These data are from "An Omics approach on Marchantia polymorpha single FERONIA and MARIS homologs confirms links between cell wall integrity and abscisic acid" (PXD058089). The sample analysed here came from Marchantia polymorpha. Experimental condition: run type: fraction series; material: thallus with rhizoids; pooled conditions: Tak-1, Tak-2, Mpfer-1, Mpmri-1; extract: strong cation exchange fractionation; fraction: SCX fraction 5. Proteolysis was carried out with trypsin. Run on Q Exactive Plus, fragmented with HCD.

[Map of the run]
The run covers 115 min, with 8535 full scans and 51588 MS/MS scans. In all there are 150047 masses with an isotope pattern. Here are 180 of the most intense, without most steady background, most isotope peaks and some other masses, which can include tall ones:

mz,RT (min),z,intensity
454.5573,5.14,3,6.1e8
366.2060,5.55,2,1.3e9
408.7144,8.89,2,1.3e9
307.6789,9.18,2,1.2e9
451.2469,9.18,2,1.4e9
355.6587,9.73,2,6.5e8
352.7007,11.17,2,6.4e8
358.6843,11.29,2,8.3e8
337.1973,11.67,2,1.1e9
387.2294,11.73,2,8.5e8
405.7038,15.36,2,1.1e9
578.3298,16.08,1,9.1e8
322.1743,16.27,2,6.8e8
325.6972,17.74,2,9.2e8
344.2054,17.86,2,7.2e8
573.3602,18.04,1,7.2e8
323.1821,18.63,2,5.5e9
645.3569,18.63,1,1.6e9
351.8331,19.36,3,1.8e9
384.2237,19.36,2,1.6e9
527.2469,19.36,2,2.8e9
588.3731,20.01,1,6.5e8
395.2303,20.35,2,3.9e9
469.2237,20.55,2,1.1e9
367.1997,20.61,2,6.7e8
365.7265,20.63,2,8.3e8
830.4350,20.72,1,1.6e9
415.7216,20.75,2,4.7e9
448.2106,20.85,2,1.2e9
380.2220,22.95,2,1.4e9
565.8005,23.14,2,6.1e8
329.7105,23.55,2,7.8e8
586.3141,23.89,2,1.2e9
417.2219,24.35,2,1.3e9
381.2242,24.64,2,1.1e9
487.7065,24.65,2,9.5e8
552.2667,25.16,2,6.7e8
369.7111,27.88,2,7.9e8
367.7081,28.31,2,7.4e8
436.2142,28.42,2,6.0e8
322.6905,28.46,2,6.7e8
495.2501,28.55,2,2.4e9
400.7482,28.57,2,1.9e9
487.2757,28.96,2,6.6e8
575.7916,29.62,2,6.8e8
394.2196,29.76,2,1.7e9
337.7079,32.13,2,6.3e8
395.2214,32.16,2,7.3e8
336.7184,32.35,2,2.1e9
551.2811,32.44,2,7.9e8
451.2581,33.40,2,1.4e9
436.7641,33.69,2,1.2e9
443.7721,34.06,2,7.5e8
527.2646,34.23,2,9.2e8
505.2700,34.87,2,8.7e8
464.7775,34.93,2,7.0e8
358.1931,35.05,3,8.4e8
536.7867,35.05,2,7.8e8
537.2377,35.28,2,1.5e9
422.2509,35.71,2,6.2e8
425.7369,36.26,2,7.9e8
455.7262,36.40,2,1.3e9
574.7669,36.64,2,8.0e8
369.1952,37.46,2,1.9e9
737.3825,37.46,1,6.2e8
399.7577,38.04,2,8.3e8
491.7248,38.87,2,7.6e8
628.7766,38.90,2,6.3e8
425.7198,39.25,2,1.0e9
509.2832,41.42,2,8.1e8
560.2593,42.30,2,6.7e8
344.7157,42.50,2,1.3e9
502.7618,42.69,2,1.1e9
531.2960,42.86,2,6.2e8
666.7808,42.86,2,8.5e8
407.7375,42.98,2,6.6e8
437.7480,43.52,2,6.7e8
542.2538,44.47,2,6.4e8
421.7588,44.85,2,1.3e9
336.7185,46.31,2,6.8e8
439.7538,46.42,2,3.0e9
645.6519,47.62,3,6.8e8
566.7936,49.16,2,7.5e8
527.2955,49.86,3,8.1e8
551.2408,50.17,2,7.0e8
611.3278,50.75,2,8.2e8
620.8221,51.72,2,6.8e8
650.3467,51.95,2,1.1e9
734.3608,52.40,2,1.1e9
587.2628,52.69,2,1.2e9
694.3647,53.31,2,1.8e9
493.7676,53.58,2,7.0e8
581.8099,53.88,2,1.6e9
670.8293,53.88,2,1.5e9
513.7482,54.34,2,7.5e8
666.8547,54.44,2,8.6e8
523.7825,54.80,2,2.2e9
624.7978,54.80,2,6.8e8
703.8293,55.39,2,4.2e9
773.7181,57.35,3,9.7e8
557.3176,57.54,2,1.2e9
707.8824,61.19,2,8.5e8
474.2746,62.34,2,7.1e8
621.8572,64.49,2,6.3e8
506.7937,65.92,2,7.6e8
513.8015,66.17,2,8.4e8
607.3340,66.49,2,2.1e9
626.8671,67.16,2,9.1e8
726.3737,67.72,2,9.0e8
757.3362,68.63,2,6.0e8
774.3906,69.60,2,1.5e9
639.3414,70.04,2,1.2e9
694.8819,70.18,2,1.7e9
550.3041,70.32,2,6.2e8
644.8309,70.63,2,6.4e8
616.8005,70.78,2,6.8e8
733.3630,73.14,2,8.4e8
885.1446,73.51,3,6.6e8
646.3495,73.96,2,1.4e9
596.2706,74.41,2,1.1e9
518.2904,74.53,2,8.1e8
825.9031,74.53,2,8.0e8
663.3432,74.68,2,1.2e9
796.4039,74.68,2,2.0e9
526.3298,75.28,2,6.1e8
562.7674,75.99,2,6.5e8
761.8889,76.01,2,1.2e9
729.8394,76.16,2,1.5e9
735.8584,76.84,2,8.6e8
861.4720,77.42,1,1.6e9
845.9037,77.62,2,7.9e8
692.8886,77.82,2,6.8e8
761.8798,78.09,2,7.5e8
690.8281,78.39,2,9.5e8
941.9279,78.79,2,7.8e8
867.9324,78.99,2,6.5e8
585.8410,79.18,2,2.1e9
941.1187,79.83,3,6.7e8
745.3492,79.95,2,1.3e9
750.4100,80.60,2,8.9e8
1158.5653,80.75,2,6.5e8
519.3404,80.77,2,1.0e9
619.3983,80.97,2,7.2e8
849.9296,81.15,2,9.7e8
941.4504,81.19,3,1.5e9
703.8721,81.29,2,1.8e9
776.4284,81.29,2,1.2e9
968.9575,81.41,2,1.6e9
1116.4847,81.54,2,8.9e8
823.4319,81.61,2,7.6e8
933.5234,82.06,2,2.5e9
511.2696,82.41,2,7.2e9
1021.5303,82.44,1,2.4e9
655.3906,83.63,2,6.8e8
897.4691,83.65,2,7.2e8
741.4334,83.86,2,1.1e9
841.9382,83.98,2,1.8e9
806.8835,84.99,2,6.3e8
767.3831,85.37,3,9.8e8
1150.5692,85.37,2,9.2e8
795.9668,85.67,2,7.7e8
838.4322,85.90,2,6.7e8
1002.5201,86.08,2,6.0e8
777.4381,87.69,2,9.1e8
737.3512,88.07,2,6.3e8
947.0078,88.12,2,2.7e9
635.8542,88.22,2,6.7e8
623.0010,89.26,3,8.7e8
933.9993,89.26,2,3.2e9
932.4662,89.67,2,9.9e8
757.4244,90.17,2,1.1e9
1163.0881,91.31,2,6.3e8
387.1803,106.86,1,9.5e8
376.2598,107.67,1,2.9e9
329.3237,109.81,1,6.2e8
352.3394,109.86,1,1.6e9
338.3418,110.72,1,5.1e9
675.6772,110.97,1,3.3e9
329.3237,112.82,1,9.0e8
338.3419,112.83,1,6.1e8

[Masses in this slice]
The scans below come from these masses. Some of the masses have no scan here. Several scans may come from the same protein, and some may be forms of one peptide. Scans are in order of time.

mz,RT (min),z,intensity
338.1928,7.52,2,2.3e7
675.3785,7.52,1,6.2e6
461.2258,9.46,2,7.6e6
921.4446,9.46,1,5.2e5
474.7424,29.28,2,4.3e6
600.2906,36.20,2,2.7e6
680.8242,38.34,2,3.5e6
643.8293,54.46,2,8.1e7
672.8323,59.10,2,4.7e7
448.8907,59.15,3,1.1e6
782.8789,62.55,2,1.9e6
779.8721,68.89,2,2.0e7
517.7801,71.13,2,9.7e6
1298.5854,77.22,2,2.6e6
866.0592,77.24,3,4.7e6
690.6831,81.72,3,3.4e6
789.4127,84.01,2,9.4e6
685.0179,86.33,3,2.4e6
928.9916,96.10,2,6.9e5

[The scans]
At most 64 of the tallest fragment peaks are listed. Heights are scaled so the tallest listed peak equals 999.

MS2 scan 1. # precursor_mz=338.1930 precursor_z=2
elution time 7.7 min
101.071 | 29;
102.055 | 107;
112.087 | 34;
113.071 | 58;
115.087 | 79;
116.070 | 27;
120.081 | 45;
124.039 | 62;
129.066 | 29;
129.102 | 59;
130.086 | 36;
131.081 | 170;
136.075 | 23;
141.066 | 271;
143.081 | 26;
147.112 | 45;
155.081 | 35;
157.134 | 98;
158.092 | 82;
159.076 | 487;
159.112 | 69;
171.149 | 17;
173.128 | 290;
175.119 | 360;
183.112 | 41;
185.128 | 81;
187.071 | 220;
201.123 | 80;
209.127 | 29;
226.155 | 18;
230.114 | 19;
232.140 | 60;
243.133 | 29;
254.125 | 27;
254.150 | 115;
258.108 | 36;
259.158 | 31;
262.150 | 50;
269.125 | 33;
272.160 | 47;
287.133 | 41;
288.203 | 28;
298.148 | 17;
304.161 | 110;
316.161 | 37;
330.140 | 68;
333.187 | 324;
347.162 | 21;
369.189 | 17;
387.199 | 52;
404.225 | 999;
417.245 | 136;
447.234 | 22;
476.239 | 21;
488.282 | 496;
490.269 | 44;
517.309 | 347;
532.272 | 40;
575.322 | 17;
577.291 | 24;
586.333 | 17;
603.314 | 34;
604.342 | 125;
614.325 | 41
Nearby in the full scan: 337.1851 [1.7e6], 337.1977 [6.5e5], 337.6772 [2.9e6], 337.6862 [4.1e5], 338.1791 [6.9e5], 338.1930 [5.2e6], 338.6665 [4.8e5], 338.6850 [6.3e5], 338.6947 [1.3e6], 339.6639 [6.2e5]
Matches:
1. ASIAGTR, 98%
Source protein: Eukaryotic translation initiation factor 6 (EIF6, A0A176WN80)
Peaks accounted for: 175.119 [y1], 333.187 [y3], 404.225 [y4], 517.309 [y5], 259.158 [y5(2+)], 604.342 [y6], 159.076 [b2], 272.160 [b3], 158.092 [y1-NH3], 316.161 [y3-NH3], 387.199 [y4-NH3], 586.333 [y6-H2O], 141.066 [b2-H2O], 254.150 [b3-H2O], 131.081 [a2], 101.071 [int(AG-CO)], 129.066 [int(AG)], 157.134 [int(IA-CO)], 173.128 [int(SI-CO)], 183.112 [int(SI-H2O)], 185.128 [int(IA)], 201.123 [int(SI)], 230.114 [int(AGT)], 112.087 [Imm-R-NH3]

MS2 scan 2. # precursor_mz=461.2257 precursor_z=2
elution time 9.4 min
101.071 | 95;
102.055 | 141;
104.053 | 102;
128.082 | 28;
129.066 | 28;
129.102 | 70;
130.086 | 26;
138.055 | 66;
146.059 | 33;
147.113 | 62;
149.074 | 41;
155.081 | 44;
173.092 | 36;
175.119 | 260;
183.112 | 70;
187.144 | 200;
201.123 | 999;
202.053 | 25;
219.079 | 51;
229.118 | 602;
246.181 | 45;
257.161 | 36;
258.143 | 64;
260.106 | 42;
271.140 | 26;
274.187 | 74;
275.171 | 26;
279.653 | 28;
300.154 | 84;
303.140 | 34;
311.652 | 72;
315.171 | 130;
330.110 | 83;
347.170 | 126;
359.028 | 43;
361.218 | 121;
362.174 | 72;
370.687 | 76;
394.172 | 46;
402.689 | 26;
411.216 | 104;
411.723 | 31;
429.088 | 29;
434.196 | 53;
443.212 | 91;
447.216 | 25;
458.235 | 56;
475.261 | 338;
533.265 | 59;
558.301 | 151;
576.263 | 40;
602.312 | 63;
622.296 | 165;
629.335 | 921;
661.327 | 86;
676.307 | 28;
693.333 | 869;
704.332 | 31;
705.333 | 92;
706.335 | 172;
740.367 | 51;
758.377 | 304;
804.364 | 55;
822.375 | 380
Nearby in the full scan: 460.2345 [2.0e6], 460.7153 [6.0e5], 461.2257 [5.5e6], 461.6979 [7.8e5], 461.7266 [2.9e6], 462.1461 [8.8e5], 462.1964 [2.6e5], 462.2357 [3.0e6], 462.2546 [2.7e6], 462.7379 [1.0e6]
Matches:
1. VEAM[Oxidation]NSVR, 99%
Source protein: Dienelactone hydrolase domain-containing protein (AXG93_59s1190, A0A176W2I1)
Peaks accounted for: 175.119 [y1], 274.187 [y2], 361.218 [y3], 475.261 [y4], 622.296 [y5], 311.652 [y5(2+)], 693.333 [y6], 347.170 [y6(2+)], 822.375 [y7], 229.118 [b2], 300.154 [b3], 257.161 [y2-NH3], 458.235 [y4-NH3], 558.301 [y5-CH4SO], 279.653 [y5-CH4SO(2+)], 303.140 [y5-NH3(2+)], 629.335 [y6-CH4SO], 676.307 [y6-NH3], 315.171 [y6-CH4SO(2+)], 758.377 [y7-CH4SO], 804.364 [y7-H2O], 402.689 [y7-H2O(2+)], 201.123 [a2], 219.079 [int(AM[Oxidation])], 102.055 [Imm-E], 104.053 [Imm-M]

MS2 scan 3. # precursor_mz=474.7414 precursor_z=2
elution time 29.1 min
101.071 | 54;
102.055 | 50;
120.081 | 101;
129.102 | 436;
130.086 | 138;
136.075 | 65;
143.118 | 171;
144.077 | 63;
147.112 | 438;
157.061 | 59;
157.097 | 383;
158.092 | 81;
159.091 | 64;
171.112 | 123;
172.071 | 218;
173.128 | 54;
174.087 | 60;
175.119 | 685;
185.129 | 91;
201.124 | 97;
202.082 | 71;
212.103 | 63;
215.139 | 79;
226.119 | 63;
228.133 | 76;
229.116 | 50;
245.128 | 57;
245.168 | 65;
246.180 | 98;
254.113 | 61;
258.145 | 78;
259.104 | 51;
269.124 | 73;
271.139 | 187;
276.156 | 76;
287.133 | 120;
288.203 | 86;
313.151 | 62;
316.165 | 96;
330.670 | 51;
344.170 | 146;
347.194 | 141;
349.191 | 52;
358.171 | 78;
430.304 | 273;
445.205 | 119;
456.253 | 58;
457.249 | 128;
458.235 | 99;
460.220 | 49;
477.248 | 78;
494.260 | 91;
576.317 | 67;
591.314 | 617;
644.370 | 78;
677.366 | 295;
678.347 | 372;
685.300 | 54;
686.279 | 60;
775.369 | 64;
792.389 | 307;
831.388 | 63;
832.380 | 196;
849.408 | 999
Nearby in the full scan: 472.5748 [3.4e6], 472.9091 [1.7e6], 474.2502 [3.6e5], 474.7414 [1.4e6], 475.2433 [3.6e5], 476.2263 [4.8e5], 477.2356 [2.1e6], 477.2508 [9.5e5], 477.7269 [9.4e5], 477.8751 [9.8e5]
Matches:
1. VGNSPFAEK, 99%
Source protein: C2 domain-containing protein (AXG93_1783s1160, A0A176VCT9)
Peaks accounted for: 147.112 [y1], 276.156 [y2], 347.194 [y3], 494.260 [y4], 591.314 [y5], 678.347 [y6], 792.389 [y7], 849.408 [y8], 157.097 [b2], 271.139 [b3], 358.171 [b4], 130.086 [y1-NH3], 258.145 [y2-H2O], 330.670 [y6-H2O(2+)], 775.369 [y7-NH3], 832.380 [y8-NH3], 254.113 [b3-NH3], 129.102 [a2], 144.077 [int(GN-CO)], 172.071 [int(GN)], 174.087 [int(NS-CO)], 202.082 [int(NS)], 245.128 [int(PF)], 259.104 [int(GNS)], 316.165 [int(PFA)], 445.205 [int(PFAE)], 102.055 [Imm-E], 120.081 [Imm-F]

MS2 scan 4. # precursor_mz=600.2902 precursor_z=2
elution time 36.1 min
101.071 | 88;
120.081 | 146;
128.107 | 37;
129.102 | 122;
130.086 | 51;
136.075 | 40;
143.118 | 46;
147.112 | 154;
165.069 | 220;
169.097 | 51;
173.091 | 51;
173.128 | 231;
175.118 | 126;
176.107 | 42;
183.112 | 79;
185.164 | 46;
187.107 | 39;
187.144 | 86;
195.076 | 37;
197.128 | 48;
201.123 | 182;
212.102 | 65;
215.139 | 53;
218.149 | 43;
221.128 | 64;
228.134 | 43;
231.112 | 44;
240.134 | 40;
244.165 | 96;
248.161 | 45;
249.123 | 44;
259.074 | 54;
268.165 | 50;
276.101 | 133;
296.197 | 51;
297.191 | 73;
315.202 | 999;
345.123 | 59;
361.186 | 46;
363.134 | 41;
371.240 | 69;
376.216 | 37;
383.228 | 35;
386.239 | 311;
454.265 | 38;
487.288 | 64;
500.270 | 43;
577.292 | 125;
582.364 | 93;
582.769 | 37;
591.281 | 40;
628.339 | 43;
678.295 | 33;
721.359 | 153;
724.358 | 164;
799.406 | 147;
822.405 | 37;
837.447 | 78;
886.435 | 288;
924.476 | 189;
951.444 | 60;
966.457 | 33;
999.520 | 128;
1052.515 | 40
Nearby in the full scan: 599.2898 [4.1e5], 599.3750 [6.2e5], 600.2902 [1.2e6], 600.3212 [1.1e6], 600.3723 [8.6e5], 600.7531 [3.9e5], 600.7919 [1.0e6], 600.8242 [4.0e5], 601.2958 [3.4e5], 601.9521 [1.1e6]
Matches:
1. M[Oxidation]QSLFSNQTK, 99%
Source protein: Small ribosomal subunit protein uS3m (RPS3, P26865)
Peaks accounted for: 147.112 [y1], 248.161 [y2], 376.216 [y3], 577.292 [y5], 724.358 [y6], 837.447 [y7], 924.476 [y8], 276.101 [b2], 363.134 [b3], 129.102 [y1-H2O], 130.086 [y1-NH3], 212.102 [b2-CH4SO], 259.074 [b2-NH3], 345.123 [b3-H2O], 591.281 [prec-H2O(2+)], 101.071 [Imm-Q], 120.081 [Imm-F]
Looks chimeric with: VTLSGNQEPVR, charge 2, m/z 600.32; its peaks: 175.118 [y1], 201.123 [b2], 371.240 [y3], 628.339 [y5], 799.406 [y7], 886.435 [y8], 999.520 [y9]

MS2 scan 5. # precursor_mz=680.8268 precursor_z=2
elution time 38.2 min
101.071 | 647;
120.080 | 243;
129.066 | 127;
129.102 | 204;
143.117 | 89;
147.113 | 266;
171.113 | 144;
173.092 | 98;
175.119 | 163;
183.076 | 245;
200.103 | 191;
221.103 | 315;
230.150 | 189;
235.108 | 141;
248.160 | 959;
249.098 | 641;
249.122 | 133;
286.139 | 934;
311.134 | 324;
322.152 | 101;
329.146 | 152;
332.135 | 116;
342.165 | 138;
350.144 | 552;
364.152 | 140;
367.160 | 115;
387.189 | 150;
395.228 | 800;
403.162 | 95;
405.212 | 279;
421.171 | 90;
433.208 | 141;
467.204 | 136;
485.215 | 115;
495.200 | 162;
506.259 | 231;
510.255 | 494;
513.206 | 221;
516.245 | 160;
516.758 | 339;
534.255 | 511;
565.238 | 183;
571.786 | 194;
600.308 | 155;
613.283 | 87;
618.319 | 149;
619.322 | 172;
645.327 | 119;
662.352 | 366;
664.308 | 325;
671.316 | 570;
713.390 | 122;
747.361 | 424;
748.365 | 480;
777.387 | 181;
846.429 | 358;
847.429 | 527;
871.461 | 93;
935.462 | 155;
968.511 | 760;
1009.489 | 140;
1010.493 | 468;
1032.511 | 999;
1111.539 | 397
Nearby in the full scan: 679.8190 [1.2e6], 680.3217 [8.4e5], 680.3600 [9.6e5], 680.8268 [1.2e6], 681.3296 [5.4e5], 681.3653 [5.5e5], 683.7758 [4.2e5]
Matches:
1. EAQPSAIVNEM[Oxidation]R, 99%
Source protein: Eukaryotic translation initiation factor 6 (EIF6, A0A176WN80)
Peaks accounted for: 175.119 [y1], 322.152 [y2], 565.238 [y4], 664.308 [y5], 777.387 [y6], 935.462 [y8], 1032.511 [y9], 516.758 [y9(2+)], 329.146 [b3], 600.308 [y5-CH4SO], 713.390 [y6-CH4SO], 871.461 [y8-CH4SO], 968.511 [y9-CH4SO], 571.786 [y10-H2O(2+)], 183.076 [b2-H2O], 311.134 [b3-H2O], 173.092 [a2], 101.071 [Imm-Q]

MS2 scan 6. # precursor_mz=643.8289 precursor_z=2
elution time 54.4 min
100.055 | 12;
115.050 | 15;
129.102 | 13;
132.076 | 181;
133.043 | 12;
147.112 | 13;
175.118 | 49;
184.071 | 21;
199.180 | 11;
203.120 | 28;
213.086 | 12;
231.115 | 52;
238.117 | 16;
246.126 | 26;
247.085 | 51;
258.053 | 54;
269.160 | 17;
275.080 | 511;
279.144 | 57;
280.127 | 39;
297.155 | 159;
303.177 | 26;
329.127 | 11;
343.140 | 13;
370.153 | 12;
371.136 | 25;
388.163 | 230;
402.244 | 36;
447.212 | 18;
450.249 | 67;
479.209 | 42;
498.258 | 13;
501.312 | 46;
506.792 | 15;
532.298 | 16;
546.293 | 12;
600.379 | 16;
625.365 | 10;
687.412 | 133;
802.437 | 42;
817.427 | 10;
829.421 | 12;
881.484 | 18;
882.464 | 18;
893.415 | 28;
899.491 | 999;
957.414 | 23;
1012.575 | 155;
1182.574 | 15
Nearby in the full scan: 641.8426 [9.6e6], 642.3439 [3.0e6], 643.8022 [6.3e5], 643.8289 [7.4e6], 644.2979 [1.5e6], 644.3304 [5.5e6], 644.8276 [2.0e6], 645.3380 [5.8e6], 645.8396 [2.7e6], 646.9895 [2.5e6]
Matches:
1. NC[Carbamidomethyl]LPDSVVVQR, 99%
Source protein: Eukaryotic translation initiation factor 6 (EIF6, A0A176WN80)
Peaks accounted for: 175.118 [y1], 303.177 [y2], 402.244 [y3], 501.312 [y4], 600.379 [y5], 687.412 [y6], 802.437 [y7], 899.491 [y8], 450.249 [y8(2+)], 1012.575 [y9], 506.792 [y9(2+)], 275.080 [b2], 388.163 [b3], 881.484 [y8-H2O], 882.464 [y8-NH3], 258.053 [b2-NH3], 370.153 [b3-H2O], 371.136 [b3-NH3], 247.085 [a2], 213.086 [int(PD)], 498.258 [int(PDSVV)], 133.043 [Imm-C(cam)]

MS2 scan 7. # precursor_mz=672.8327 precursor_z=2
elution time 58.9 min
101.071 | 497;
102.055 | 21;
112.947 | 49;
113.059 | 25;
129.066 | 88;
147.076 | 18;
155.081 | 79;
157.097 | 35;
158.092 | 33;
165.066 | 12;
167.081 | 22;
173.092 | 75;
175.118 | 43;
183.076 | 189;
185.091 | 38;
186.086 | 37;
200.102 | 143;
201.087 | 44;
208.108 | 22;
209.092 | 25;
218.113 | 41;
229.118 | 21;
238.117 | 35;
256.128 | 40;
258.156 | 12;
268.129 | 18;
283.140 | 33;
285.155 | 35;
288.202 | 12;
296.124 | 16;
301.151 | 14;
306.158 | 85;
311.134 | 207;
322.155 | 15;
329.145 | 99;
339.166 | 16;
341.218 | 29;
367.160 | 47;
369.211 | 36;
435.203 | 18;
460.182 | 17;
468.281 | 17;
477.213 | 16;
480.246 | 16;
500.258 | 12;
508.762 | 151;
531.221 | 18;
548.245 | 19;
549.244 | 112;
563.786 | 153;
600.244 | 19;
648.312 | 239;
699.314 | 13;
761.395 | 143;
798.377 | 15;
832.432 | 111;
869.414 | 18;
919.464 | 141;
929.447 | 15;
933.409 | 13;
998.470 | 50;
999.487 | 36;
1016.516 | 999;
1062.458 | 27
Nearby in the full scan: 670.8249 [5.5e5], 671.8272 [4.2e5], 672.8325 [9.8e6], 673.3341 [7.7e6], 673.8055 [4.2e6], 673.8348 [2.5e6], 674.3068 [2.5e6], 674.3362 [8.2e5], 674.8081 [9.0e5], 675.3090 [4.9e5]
Compared with scan 5, the neutral mass is about 15.99 Da lighter. The peaks in common include that scan's b3 and y1. Moved by the same mass: that scan's y2 to 306.158, y4 to 549.244, y5 to 648.312, y6 to 761.395, y8 to 919.464.
Matches:
1. EAQPSAIVNEMR, 99%
Source protein: Eukaryotic translation initiation factor 6 (EIF6, A0A176WN80)
Peaks accounted for: 175.118 [y1], 306.158 [y2], 435.203 [y3], 549.244 [y4], 648.312 [y5], 761.395 [y6], 832.432 [y7], 919.464 [y8], 1016.516 [y9], 508.762 [y9(2+)], 201.087 [b2], 329.145 [b3], 158.092 [y1-NH3], 999.487 [y9-NH3], 563.786 [y10-H2O(2+)], 183.076 [b2-H2O], 311.134 [b3-H2O], 102.055 [a1], 173.092 [a2], 301.151 [a3], 157.097 [int(PS-CO)], 167.081 [int(PS-H2O)], 185.091 [int(PS)], 200.102 [int(AQ)], 238.117 [int(PSA-H2O)], 256.128 [int(PSA)], 369.211 [int(PSAI)], 468.281 [int(PSAIV)], 101.071 [Imm-Q]
Looks chimeric with: NAVEAYVYDM[Oxidation]R, charge 2, m/z 673.81; its peaks: 186.086 [b2], 285.155 [b3], 322.155 [y2], 600.244 [y4], 699.314 [y5], 933.409 [y7], 1062.458 [y8]

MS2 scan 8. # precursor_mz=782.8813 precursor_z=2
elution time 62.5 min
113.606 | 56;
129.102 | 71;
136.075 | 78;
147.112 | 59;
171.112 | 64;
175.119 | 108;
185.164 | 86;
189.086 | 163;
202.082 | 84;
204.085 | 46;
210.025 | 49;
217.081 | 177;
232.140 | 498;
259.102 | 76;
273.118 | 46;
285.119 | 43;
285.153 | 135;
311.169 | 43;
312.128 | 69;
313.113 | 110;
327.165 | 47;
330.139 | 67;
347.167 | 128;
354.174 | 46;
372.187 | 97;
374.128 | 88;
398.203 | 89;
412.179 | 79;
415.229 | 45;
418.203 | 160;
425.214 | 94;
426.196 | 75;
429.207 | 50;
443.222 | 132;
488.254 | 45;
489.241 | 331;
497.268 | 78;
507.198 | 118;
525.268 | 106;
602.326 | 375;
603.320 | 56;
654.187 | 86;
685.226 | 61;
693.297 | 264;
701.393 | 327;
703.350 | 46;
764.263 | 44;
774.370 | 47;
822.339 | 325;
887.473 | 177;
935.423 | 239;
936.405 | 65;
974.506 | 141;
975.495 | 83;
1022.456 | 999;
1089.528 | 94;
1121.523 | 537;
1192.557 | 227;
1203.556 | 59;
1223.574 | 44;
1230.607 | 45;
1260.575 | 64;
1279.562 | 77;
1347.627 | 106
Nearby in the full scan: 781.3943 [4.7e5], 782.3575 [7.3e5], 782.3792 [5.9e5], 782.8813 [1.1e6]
Matches:
1. LGNSAVSLESVC[Carbamidomethyl]DGR as its M+1 isotope, 90%
Source protein: C2 domain-containing protein (AXG93_1783s1160, A0A176VCT9)
Peaks accounted for: 175.119 [y1], 232.140 [y2], 347.167 [y3], 507.198 [y4], 693.297 [y6], 822.339 [y7], 935.423 [y8], 1022.456 [y9], 1121.523 [y10], 1192.557 [y11], 171.112 [b2], 285.153 [b3], 372.187 [b4], 443.222 [b5], 330.139 [y3-NH3], 354.174 [b4-H2O], 425.214 [b5-H2O], 426.196 [b5-NH3], 525.268 [b6-NH3], 415.229 [a5], 189.086 [int(ES-CO)], 202.082 [int(NS)], 217.081 [int(ES)], 259.102 [int(GNS)], 273.118 [int(NSA)]

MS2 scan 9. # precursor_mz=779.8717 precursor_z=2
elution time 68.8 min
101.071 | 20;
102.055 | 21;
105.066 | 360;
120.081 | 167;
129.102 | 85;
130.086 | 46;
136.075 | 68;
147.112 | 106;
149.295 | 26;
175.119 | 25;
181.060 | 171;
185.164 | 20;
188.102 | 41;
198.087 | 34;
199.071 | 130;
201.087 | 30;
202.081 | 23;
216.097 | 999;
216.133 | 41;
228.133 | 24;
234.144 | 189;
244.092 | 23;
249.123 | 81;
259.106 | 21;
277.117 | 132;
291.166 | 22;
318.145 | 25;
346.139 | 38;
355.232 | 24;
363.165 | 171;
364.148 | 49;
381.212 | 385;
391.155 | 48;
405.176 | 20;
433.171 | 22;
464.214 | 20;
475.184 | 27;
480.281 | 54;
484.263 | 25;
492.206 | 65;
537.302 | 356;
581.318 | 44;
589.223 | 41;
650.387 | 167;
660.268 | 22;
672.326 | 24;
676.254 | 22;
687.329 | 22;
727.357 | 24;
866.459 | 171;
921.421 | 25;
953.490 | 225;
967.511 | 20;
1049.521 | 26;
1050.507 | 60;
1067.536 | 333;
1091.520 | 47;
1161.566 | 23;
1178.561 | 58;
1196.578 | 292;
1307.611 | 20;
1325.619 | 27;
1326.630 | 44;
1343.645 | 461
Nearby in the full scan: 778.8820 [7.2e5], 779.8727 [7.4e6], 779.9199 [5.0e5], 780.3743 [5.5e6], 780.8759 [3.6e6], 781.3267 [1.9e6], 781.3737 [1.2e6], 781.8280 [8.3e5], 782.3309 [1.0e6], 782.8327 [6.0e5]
Matches:
1. SQFENSSEIGVFSK, 99%
Source protein: Eukaryotic translation initiation factor 6 (EIF6, A0A176WN80)
Peaks accounted for: 147.112 [y1], 234.144 [y2], 381.212 [y3], 480.281 [y4], 537.302 [y5], 650.387 [y6], 866.459 [y8], 953.490 [y9], 1067.536 [y10], 1196.578 [y11], 1343.645 [y12], 672.326 [y12(2+)], 216.097 [b2], 363.165 [b3], 492.206 [b4], 129.102 [y1-H2O], 130.086 [y1-NH3], 216.133 [y2-H2O], 1049.521 [y10-H2O], 1050.507 [y10-NH3], 1178.561 [y11-H2O], 1326.630 [y12-NH3], 727.357 [y13-H2O(2+)], 198.087 [b2-H2O], 199.071 [b2-NH3], 346.139 [b3-NH3], 475.184 [b4-NH3], 589.223 [b5-NH3], 676.254 [b6-NH3], 188.102 [a2], 464.214 [a4], 202.081 [int(NS)], 244.092 [int(EN)], 249.123 [int(FE-CO)], 259.106 [int(FE-H2O)], 277.117 [int(FE)], 405.176 [int(QFE)], 101.071 [Imm-Q], 102.055 [Imm-E], 120.081 [Imm-F]

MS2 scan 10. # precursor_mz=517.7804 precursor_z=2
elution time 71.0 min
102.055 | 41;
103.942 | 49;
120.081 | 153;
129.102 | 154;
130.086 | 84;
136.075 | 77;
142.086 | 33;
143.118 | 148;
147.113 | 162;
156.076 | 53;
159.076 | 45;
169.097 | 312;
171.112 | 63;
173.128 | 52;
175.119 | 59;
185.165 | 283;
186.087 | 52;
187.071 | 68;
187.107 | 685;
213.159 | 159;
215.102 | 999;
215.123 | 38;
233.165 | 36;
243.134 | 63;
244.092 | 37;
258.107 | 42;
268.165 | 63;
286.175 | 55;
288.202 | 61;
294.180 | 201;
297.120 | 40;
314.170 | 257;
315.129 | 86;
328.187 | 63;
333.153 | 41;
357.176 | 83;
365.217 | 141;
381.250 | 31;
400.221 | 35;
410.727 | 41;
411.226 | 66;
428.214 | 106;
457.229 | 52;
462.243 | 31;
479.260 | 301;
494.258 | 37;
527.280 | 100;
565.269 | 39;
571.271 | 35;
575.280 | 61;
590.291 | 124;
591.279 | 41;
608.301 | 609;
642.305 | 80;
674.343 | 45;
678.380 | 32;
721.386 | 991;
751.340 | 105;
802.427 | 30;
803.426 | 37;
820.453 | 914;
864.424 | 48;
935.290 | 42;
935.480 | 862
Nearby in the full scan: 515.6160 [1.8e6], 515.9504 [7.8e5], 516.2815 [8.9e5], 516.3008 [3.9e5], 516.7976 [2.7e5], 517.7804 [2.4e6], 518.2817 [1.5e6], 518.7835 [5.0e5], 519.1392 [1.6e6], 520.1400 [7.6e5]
Matches:
1. VDVLENAFK, 99%
Source protein: C2 domain-containing protein (AXG93_1783s1160, A0A176VCT9)
Peaks accounted for: 147.113 [y1], 294.180 [y2], 365.217 [y3], 479.260 [y4], 608.301 [y5], 721.386 [y6], 820.453 [y7], 410.727 [y7(2+)], 935.480 [y8], 215.102 [b2], 314.170 [b3], 129.102 [y1-H2O], 130.086 [y1-NH3], 590.291 [y5-H2O], 591.279 [y5-NH3], 803.426 [y7-NH3], 187.107 [a2], 286.175 [a3], 185.165 [int(VL-CO)], 186.087 [int(NA)], 213.159 [int(VL)], 243.134 [int(LE)], 244.092 [int(EN)], 297.120 [int(ENA-H2O)], 315.129 [int(ENA)], 328.187 [int(DVL)], 333.153 [int(NAF)], 357.176 [int(LEN)], 428.214 [int(LENA)], 457.229 [int(DVLE)], 102.055 [Imm-E], 120.081 [Imm-F]

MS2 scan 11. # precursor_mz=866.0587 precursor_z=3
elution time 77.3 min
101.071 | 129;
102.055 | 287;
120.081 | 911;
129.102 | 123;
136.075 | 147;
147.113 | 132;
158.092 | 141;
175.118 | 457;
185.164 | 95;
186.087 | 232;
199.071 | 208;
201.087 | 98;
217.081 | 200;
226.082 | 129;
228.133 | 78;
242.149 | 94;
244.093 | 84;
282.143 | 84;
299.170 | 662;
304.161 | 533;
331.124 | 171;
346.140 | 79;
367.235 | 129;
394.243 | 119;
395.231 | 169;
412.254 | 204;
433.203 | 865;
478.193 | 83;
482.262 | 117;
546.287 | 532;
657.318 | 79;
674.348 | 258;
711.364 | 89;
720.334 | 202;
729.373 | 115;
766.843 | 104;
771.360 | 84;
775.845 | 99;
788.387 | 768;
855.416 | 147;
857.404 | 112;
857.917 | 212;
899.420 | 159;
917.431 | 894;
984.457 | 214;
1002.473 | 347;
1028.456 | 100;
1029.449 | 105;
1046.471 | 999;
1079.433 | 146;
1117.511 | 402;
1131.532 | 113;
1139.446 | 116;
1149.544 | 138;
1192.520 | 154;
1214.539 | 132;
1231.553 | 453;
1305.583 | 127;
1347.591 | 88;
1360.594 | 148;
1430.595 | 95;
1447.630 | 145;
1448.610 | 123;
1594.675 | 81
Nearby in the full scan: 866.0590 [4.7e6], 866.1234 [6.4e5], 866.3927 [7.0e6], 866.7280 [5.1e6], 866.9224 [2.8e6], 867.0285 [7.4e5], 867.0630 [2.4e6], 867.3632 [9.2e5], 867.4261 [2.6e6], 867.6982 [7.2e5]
Matches:
1. QGLLSTEGSEFSENAEENQIEER, 99%
Source protein: C2 domain-containing protein (AXG93_1783s1160, A0A176VCT9)
Peaks accounted for: 175.118 [y1], 304.161 [y2], 433.203 [y3], 546.287 [y4], 674.348 [y5], 788.387 [y6], 917.431 [y7], 1046.471 [y8], 1117.511 [y9], 1231.553 [y10], 1360.594 [y11], 1447.630 [y12], 186.087 [b2], 299.170 [b3], 412.254 [b4], 729.373 [b7], 1002.473 [b10], 1149.544 [b11], 657.318 [y5-NH3], 771.360 [y6-NH3], 899.420 [y7-H2O], 1028.456 [y8-H2O], 1029.449 [y8-NH3], 1430.595 [y12-NH3], 282.143 [b3-NH3], 394.243 [b4-H2O], 395.231 [b4-NH3], 482.262 [b5-NH3], 711.364 [b7-H2O], 855.416 [b9-H2O], 984.457 [b10-H2O], 1131.532 [b11-H2O], 101.071 [a1], 158.092 [a2], 199.071 [int(SE-H2O)], 201.087 [int(AE)], 217.081 [int(SE)], 226.082 [int(EN-H2O)], 242.149 [int(QI)], 244.093 [int(EN)], 331.124 [int(SEN)], 478.193 [int(FSEN)], 102.055 [Imm-E], 120.081 [Imm-F]

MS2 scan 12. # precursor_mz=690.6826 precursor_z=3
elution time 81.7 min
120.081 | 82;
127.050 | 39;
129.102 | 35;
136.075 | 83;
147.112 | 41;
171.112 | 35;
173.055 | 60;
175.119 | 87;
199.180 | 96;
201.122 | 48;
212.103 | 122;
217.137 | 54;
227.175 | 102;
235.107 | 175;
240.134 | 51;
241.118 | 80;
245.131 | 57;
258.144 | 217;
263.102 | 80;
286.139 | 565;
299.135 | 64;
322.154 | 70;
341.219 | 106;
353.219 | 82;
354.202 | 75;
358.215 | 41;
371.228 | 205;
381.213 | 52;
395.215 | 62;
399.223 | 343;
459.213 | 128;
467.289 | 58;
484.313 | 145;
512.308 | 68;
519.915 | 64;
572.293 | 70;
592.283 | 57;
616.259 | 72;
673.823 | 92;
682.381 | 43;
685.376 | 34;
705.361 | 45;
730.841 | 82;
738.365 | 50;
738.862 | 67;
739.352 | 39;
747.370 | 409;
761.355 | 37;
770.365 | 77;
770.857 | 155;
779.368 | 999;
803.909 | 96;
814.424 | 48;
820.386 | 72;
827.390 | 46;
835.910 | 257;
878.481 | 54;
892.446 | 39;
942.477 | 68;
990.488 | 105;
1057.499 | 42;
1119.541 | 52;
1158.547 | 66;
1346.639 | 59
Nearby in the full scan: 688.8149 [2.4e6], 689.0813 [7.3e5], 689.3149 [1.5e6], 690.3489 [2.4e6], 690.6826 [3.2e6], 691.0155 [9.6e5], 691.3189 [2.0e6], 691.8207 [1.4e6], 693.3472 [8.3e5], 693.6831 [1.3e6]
Matches:
1. N[Deamidated]GLLLPNSTTDQELLHM[Oxidation]R as its M+1 isotope, 90%
Source protein: Eukaryotic translation initiation factor 6 (EIF6, A0A176WN80)
Peaks accounted for: 175.119 [y1], 322.154 [y2], 459.213 [y3], 572.293 [y4], 685.376 [y5], 814.424 [y6], 942.477 [y7], 1057.499 [y8], 1158.547 [y9], 1346.639 [y11], 673.823 [y11(2+)], 730.841 [y12(2+)], 779.368 [y13(2+)], 835.910 [y14(2+)], 892.446 [y15(2+)], 173.055 [b2], 286.139 [b3], 399.223 [b4], 512.308 [b5], 395.215 [y3-CH4SO], 878.481 [y7-CH4SO], 747.370 [y13-CH4SO(2+)], 770.365 [y13-H2O(2+)], 770.857 [y13-NH3(2+)], 803.909 [y14-CH4SO(2+)], 827.390 [y14-NH3(2+)], 381.213 [b4-H2O], 258.144 [a3], 371.228 [a4], 484.313 [a5], 171.112 [int(GL)], 199.180 [int(LL-CO)], 212.103 [int(PN)], 227.175 [int(LL)], 299.135 [int(PNS)], 616.259 [int(PNSTTD)]

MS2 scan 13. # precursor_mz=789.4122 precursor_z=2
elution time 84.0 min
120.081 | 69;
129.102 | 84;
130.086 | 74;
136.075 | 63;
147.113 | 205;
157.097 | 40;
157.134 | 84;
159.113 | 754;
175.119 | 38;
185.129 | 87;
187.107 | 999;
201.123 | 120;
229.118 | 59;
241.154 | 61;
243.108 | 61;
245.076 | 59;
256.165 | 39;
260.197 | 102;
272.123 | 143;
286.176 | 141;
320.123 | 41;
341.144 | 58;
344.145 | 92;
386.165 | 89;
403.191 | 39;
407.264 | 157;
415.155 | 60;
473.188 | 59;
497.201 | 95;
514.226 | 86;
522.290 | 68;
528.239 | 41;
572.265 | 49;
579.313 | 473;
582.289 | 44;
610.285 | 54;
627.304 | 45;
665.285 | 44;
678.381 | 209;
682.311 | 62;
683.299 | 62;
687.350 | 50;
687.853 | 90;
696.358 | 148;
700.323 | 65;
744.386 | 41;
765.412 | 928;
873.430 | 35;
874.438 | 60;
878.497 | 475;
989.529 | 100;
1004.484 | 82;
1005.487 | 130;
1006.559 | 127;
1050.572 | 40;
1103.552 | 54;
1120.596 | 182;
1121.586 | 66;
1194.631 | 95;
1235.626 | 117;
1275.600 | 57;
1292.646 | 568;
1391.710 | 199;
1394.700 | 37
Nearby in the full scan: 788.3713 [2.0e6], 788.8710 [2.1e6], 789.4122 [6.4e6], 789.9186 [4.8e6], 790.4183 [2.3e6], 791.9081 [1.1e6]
Matches:
1. SVVGDNQISVGDFLK, 99%
Source protein: C2 domain-containing protein (AXG93_1783s1160, A0A176VCT9)
Peaks accounted for: 147.113 [y1], 260.197 [y2], 407.264 [y3], 522.290 [y4], 579.313 [y5], 678.381 [y6], 765.412 [y7], 878.497 [y8], 1006.559 [y9], 1120.596 [y10], 1235.626 [y11], 1292.646 [y12], 1391.710 [y13], 696.358 [y13(2+)], 187.107 [b2], 286.176 [b3], 572.265 [b6], 700.323 [b7], 129.102 [y1-H2O], 130.086 [y1-NH3], 989.529 [y9-NH3], 687.350 [y13-H2O(2+)], 687.853 [y13-NH3(2+)], 682.311 [b7-H2O], 683.299 [b7-NH3], 159.113 [a2], 157.097 [int(VG)], 201.123 [int(IS)], 243.108 [int(NQ)], 256.165 [int(VVG)], 272.123 [int(VGD)], 320.123 [int(GDF)], 386.165 [int(VGDN)], 415.155 [int(GDNQ)], 120.081 [Imm-F]

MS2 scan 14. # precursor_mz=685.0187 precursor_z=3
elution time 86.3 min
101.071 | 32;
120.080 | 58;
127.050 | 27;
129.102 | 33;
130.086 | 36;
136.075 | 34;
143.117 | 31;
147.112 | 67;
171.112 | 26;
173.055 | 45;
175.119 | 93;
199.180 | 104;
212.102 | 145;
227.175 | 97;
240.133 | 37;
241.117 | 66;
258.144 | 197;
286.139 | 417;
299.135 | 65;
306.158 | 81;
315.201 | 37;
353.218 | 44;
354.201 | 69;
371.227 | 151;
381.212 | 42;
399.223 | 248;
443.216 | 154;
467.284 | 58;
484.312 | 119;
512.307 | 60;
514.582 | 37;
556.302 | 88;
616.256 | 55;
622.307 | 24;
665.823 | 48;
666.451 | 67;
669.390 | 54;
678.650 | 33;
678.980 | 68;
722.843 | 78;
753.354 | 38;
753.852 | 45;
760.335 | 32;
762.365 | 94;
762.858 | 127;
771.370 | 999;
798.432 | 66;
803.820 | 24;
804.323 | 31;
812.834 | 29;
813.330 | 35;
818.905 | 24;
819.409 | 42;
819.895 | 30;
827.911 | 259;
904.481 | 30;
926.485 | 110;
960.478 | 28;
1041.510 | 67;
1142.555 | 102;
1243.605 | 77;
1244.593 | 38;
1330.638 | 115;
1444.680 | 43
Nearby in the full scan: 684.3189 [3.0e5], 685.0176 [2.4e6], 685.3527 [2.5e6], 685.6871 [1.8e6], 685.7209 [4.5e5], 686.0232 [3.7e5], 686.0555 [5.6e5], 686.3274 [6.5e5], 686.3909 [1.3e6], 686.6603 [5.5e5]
Matches:
1. N[Deamidated]GLLLPNSTTDQELLHMR, 98%
Source protein: Eukaryotic translation initiation factor 6 (EIF6, A0A176WN80)
Peaks accounted for: 175.119 [y1], 306.158 [y2], 443.216 [y3], 556.302 [y4], 669.390 [y5], 798.432 [y6], 926.485 [y7], 1041.510 [y8], 1142.555 [y9], 1243.605 [y10], 622.307 [y10(2+)], 1330.638 [y11], 665.823 [y11(2+)], 1444.680 [y12], 722.843 [y12(2+)], 771.370 [y13(2+)], 827.911 [y14(2+)], 173.055 [b2], 286.139 [b3], 399.223 [b4], 512.307 [b5], 762.365 [y13-H2O(2+)], 762.858 [y13-NH3(2+)], 818.905 [y14-H2O(2+)], 381.212 [b4-H2O], 258.144 [a3], 371.227 [a4], 484.312 [a5], 143.117 [int(GL-CO)], 171.112 [int(GL)], 199.180 [int(LL-CO)], 212.102 [int(PN)], 227.175 [int(LL)], 299.135 [int(PNS)], 616.256 [int(PNSTTD)], 101.071 [Imm-Q], 819.409 [y14-H2O(2+)+i]

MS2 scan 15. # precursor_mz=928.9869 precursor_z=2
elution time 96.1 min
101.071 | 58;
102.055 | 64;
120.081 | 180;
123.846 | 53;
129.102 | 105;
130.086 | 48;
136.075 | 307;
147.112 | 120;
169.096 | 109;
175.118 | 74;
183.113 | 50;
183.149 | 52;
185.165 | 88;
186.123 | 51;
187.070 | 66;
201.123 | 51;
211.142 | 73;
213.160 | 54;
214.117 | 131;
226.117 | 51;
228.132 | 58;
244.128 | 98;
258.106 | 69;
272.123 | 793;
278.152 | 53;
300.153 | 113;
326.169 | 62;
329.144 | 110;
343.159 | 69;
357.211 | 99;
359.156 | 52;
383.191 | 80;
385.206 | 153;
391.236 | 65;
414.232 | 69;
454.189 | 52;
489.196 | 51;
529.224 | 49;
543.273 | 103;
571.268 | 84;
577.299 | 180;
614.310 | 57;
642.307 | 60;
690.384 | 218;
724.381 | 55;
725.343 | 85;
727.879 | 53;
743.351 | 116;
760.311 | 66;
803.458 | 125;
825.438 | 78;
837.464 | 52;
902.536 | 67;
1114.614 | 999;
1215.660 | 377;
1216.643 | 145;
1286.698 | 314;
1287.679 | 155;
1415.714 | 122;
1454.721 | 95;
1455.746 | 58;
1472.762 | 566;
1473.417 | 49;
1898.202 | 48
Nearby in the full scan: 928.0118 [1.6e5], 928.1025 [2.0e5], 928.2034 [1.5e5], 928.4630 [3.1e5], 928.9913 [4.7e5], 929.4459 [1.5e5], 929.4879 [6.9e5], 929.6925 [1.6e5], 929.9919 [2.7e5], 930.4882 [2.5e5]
Matches:
1. GDVIGEATPDVILGEIMK, 99%
Source protein: C2 domain-containing protein (AXG93_1783s1160, A0A176VCT9)
Peaks accounted for: 147.112 [y1], 278.152 [y2], 391.236 [y3], 577.299 [y5], 690.384 [y6], 902.536 [y8], 1114.614 [y10], 1215.660 [y11], 1286.698 [y12], 1472.762 [y14], 272.123 [b3], 385.206 [b4], 571.268 [b6], 642.307 [b7], 743.351 [b8], 129.102 [y1-H2O], 130.086 [y1-NH3], 1455.746 [y14-NH3], 727.879 [y14-H2O(2+)], 725.343 [b8-H2O], 244.128 [a3], 357.211 [a4], 543.273 [a6], 614.310 [a7], 185.165 [int(VI-CO)], 187.070 [int(GE)], 213.160 [int(VI)], 258.106 [int(GEA)], 300.153 [int(IGE)], 359.156 [int(GEAT)], 102.055 [Imm-E]

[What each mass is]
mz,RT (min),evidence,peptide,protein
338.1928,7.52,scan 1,ASIAGTR,EIF6
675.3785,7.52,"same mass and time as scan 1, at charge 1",ASIAGTR,EIF6
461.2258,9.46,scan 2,VEAM[Oxidation]NSVR,Dienelactone hydrolase domain-containing protein (A0A176W2I1)
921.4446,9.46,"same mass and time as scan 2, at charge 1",VEAM[Oxidation]NSVR,Dienelactone hydrolase domain-containing protein (A0A176W2I1)
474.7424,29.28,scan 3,VGNSPFAEK,C2 domain-containing protein (A0A176VCT9)
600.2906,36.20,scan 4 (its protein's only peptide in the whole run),M[Oxidation]QSLFSNQTK,RPS3 (rests on one peptide)
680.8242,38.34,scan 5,EAQPSAIVNEM[Oxidation]R,EIF6
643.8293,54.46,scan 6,NC[Carbamidomethyl]LPDSVVVQR,EIF6
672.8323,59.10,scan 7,EAQPSAIVNEMR,EIF6
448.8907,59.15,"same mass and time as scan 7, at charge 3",EAQPSAIVNEMR,EIF6
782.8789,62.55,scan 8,LGNSAVSLESVC[Carbamidomethyl]DGR as its M+1 isotope,C2 domain-containing protein (A0A176VCT9)
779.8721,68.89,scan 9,SQFENSSEIGVFSK,EIF6
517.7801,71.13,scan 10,VDVLENAFK,C2 domain-containing protein (A0A176VCT9)
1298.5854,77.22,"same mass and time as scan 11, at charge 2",QGLLSTEGSEFSENAEENQIEER,C2 domain-containing protein (A0A176VCT9)
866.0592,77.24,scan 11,QGLLSTEGSEFSENAEENQIEER,C2 domain-containing protein (A0A176VCT9)
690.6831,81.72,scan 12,N[Deamidated]GLLLPNSTTDQELLHM[Oxidation]R as its M+1 isotope,EIF6
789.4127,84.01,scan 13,SVVGDNQISVGDFLK,C2 domain-containing protein (A0A176VCT9)
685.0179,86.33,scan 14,N[Deamidated]GLLLPNSTTDQELLHMR,EIF6
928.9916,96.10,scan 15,GDVIGEATPDVILGEIMK,C2 domain-containing protein (A0A176VCT9)

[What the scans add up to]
- Scans 1, 5, 6, 7, 9, 12 and 14: 5 peptides of Eukaryotic translation initiation factor 6 (EIF6, A0A176WN80). These scans cover residues 5-18, 51-57, 68-96 and 226-237 of its 245 residues.
- Scans 3, 8, 10, 11, 13 and 15: 6 peptides of C2 domain-containing protein (AXG93_1783s1160, A0A176VCT9). These scans cover residues 228-242, 286-309, 452-474, 741-749 and 803-820 of its 945 residues.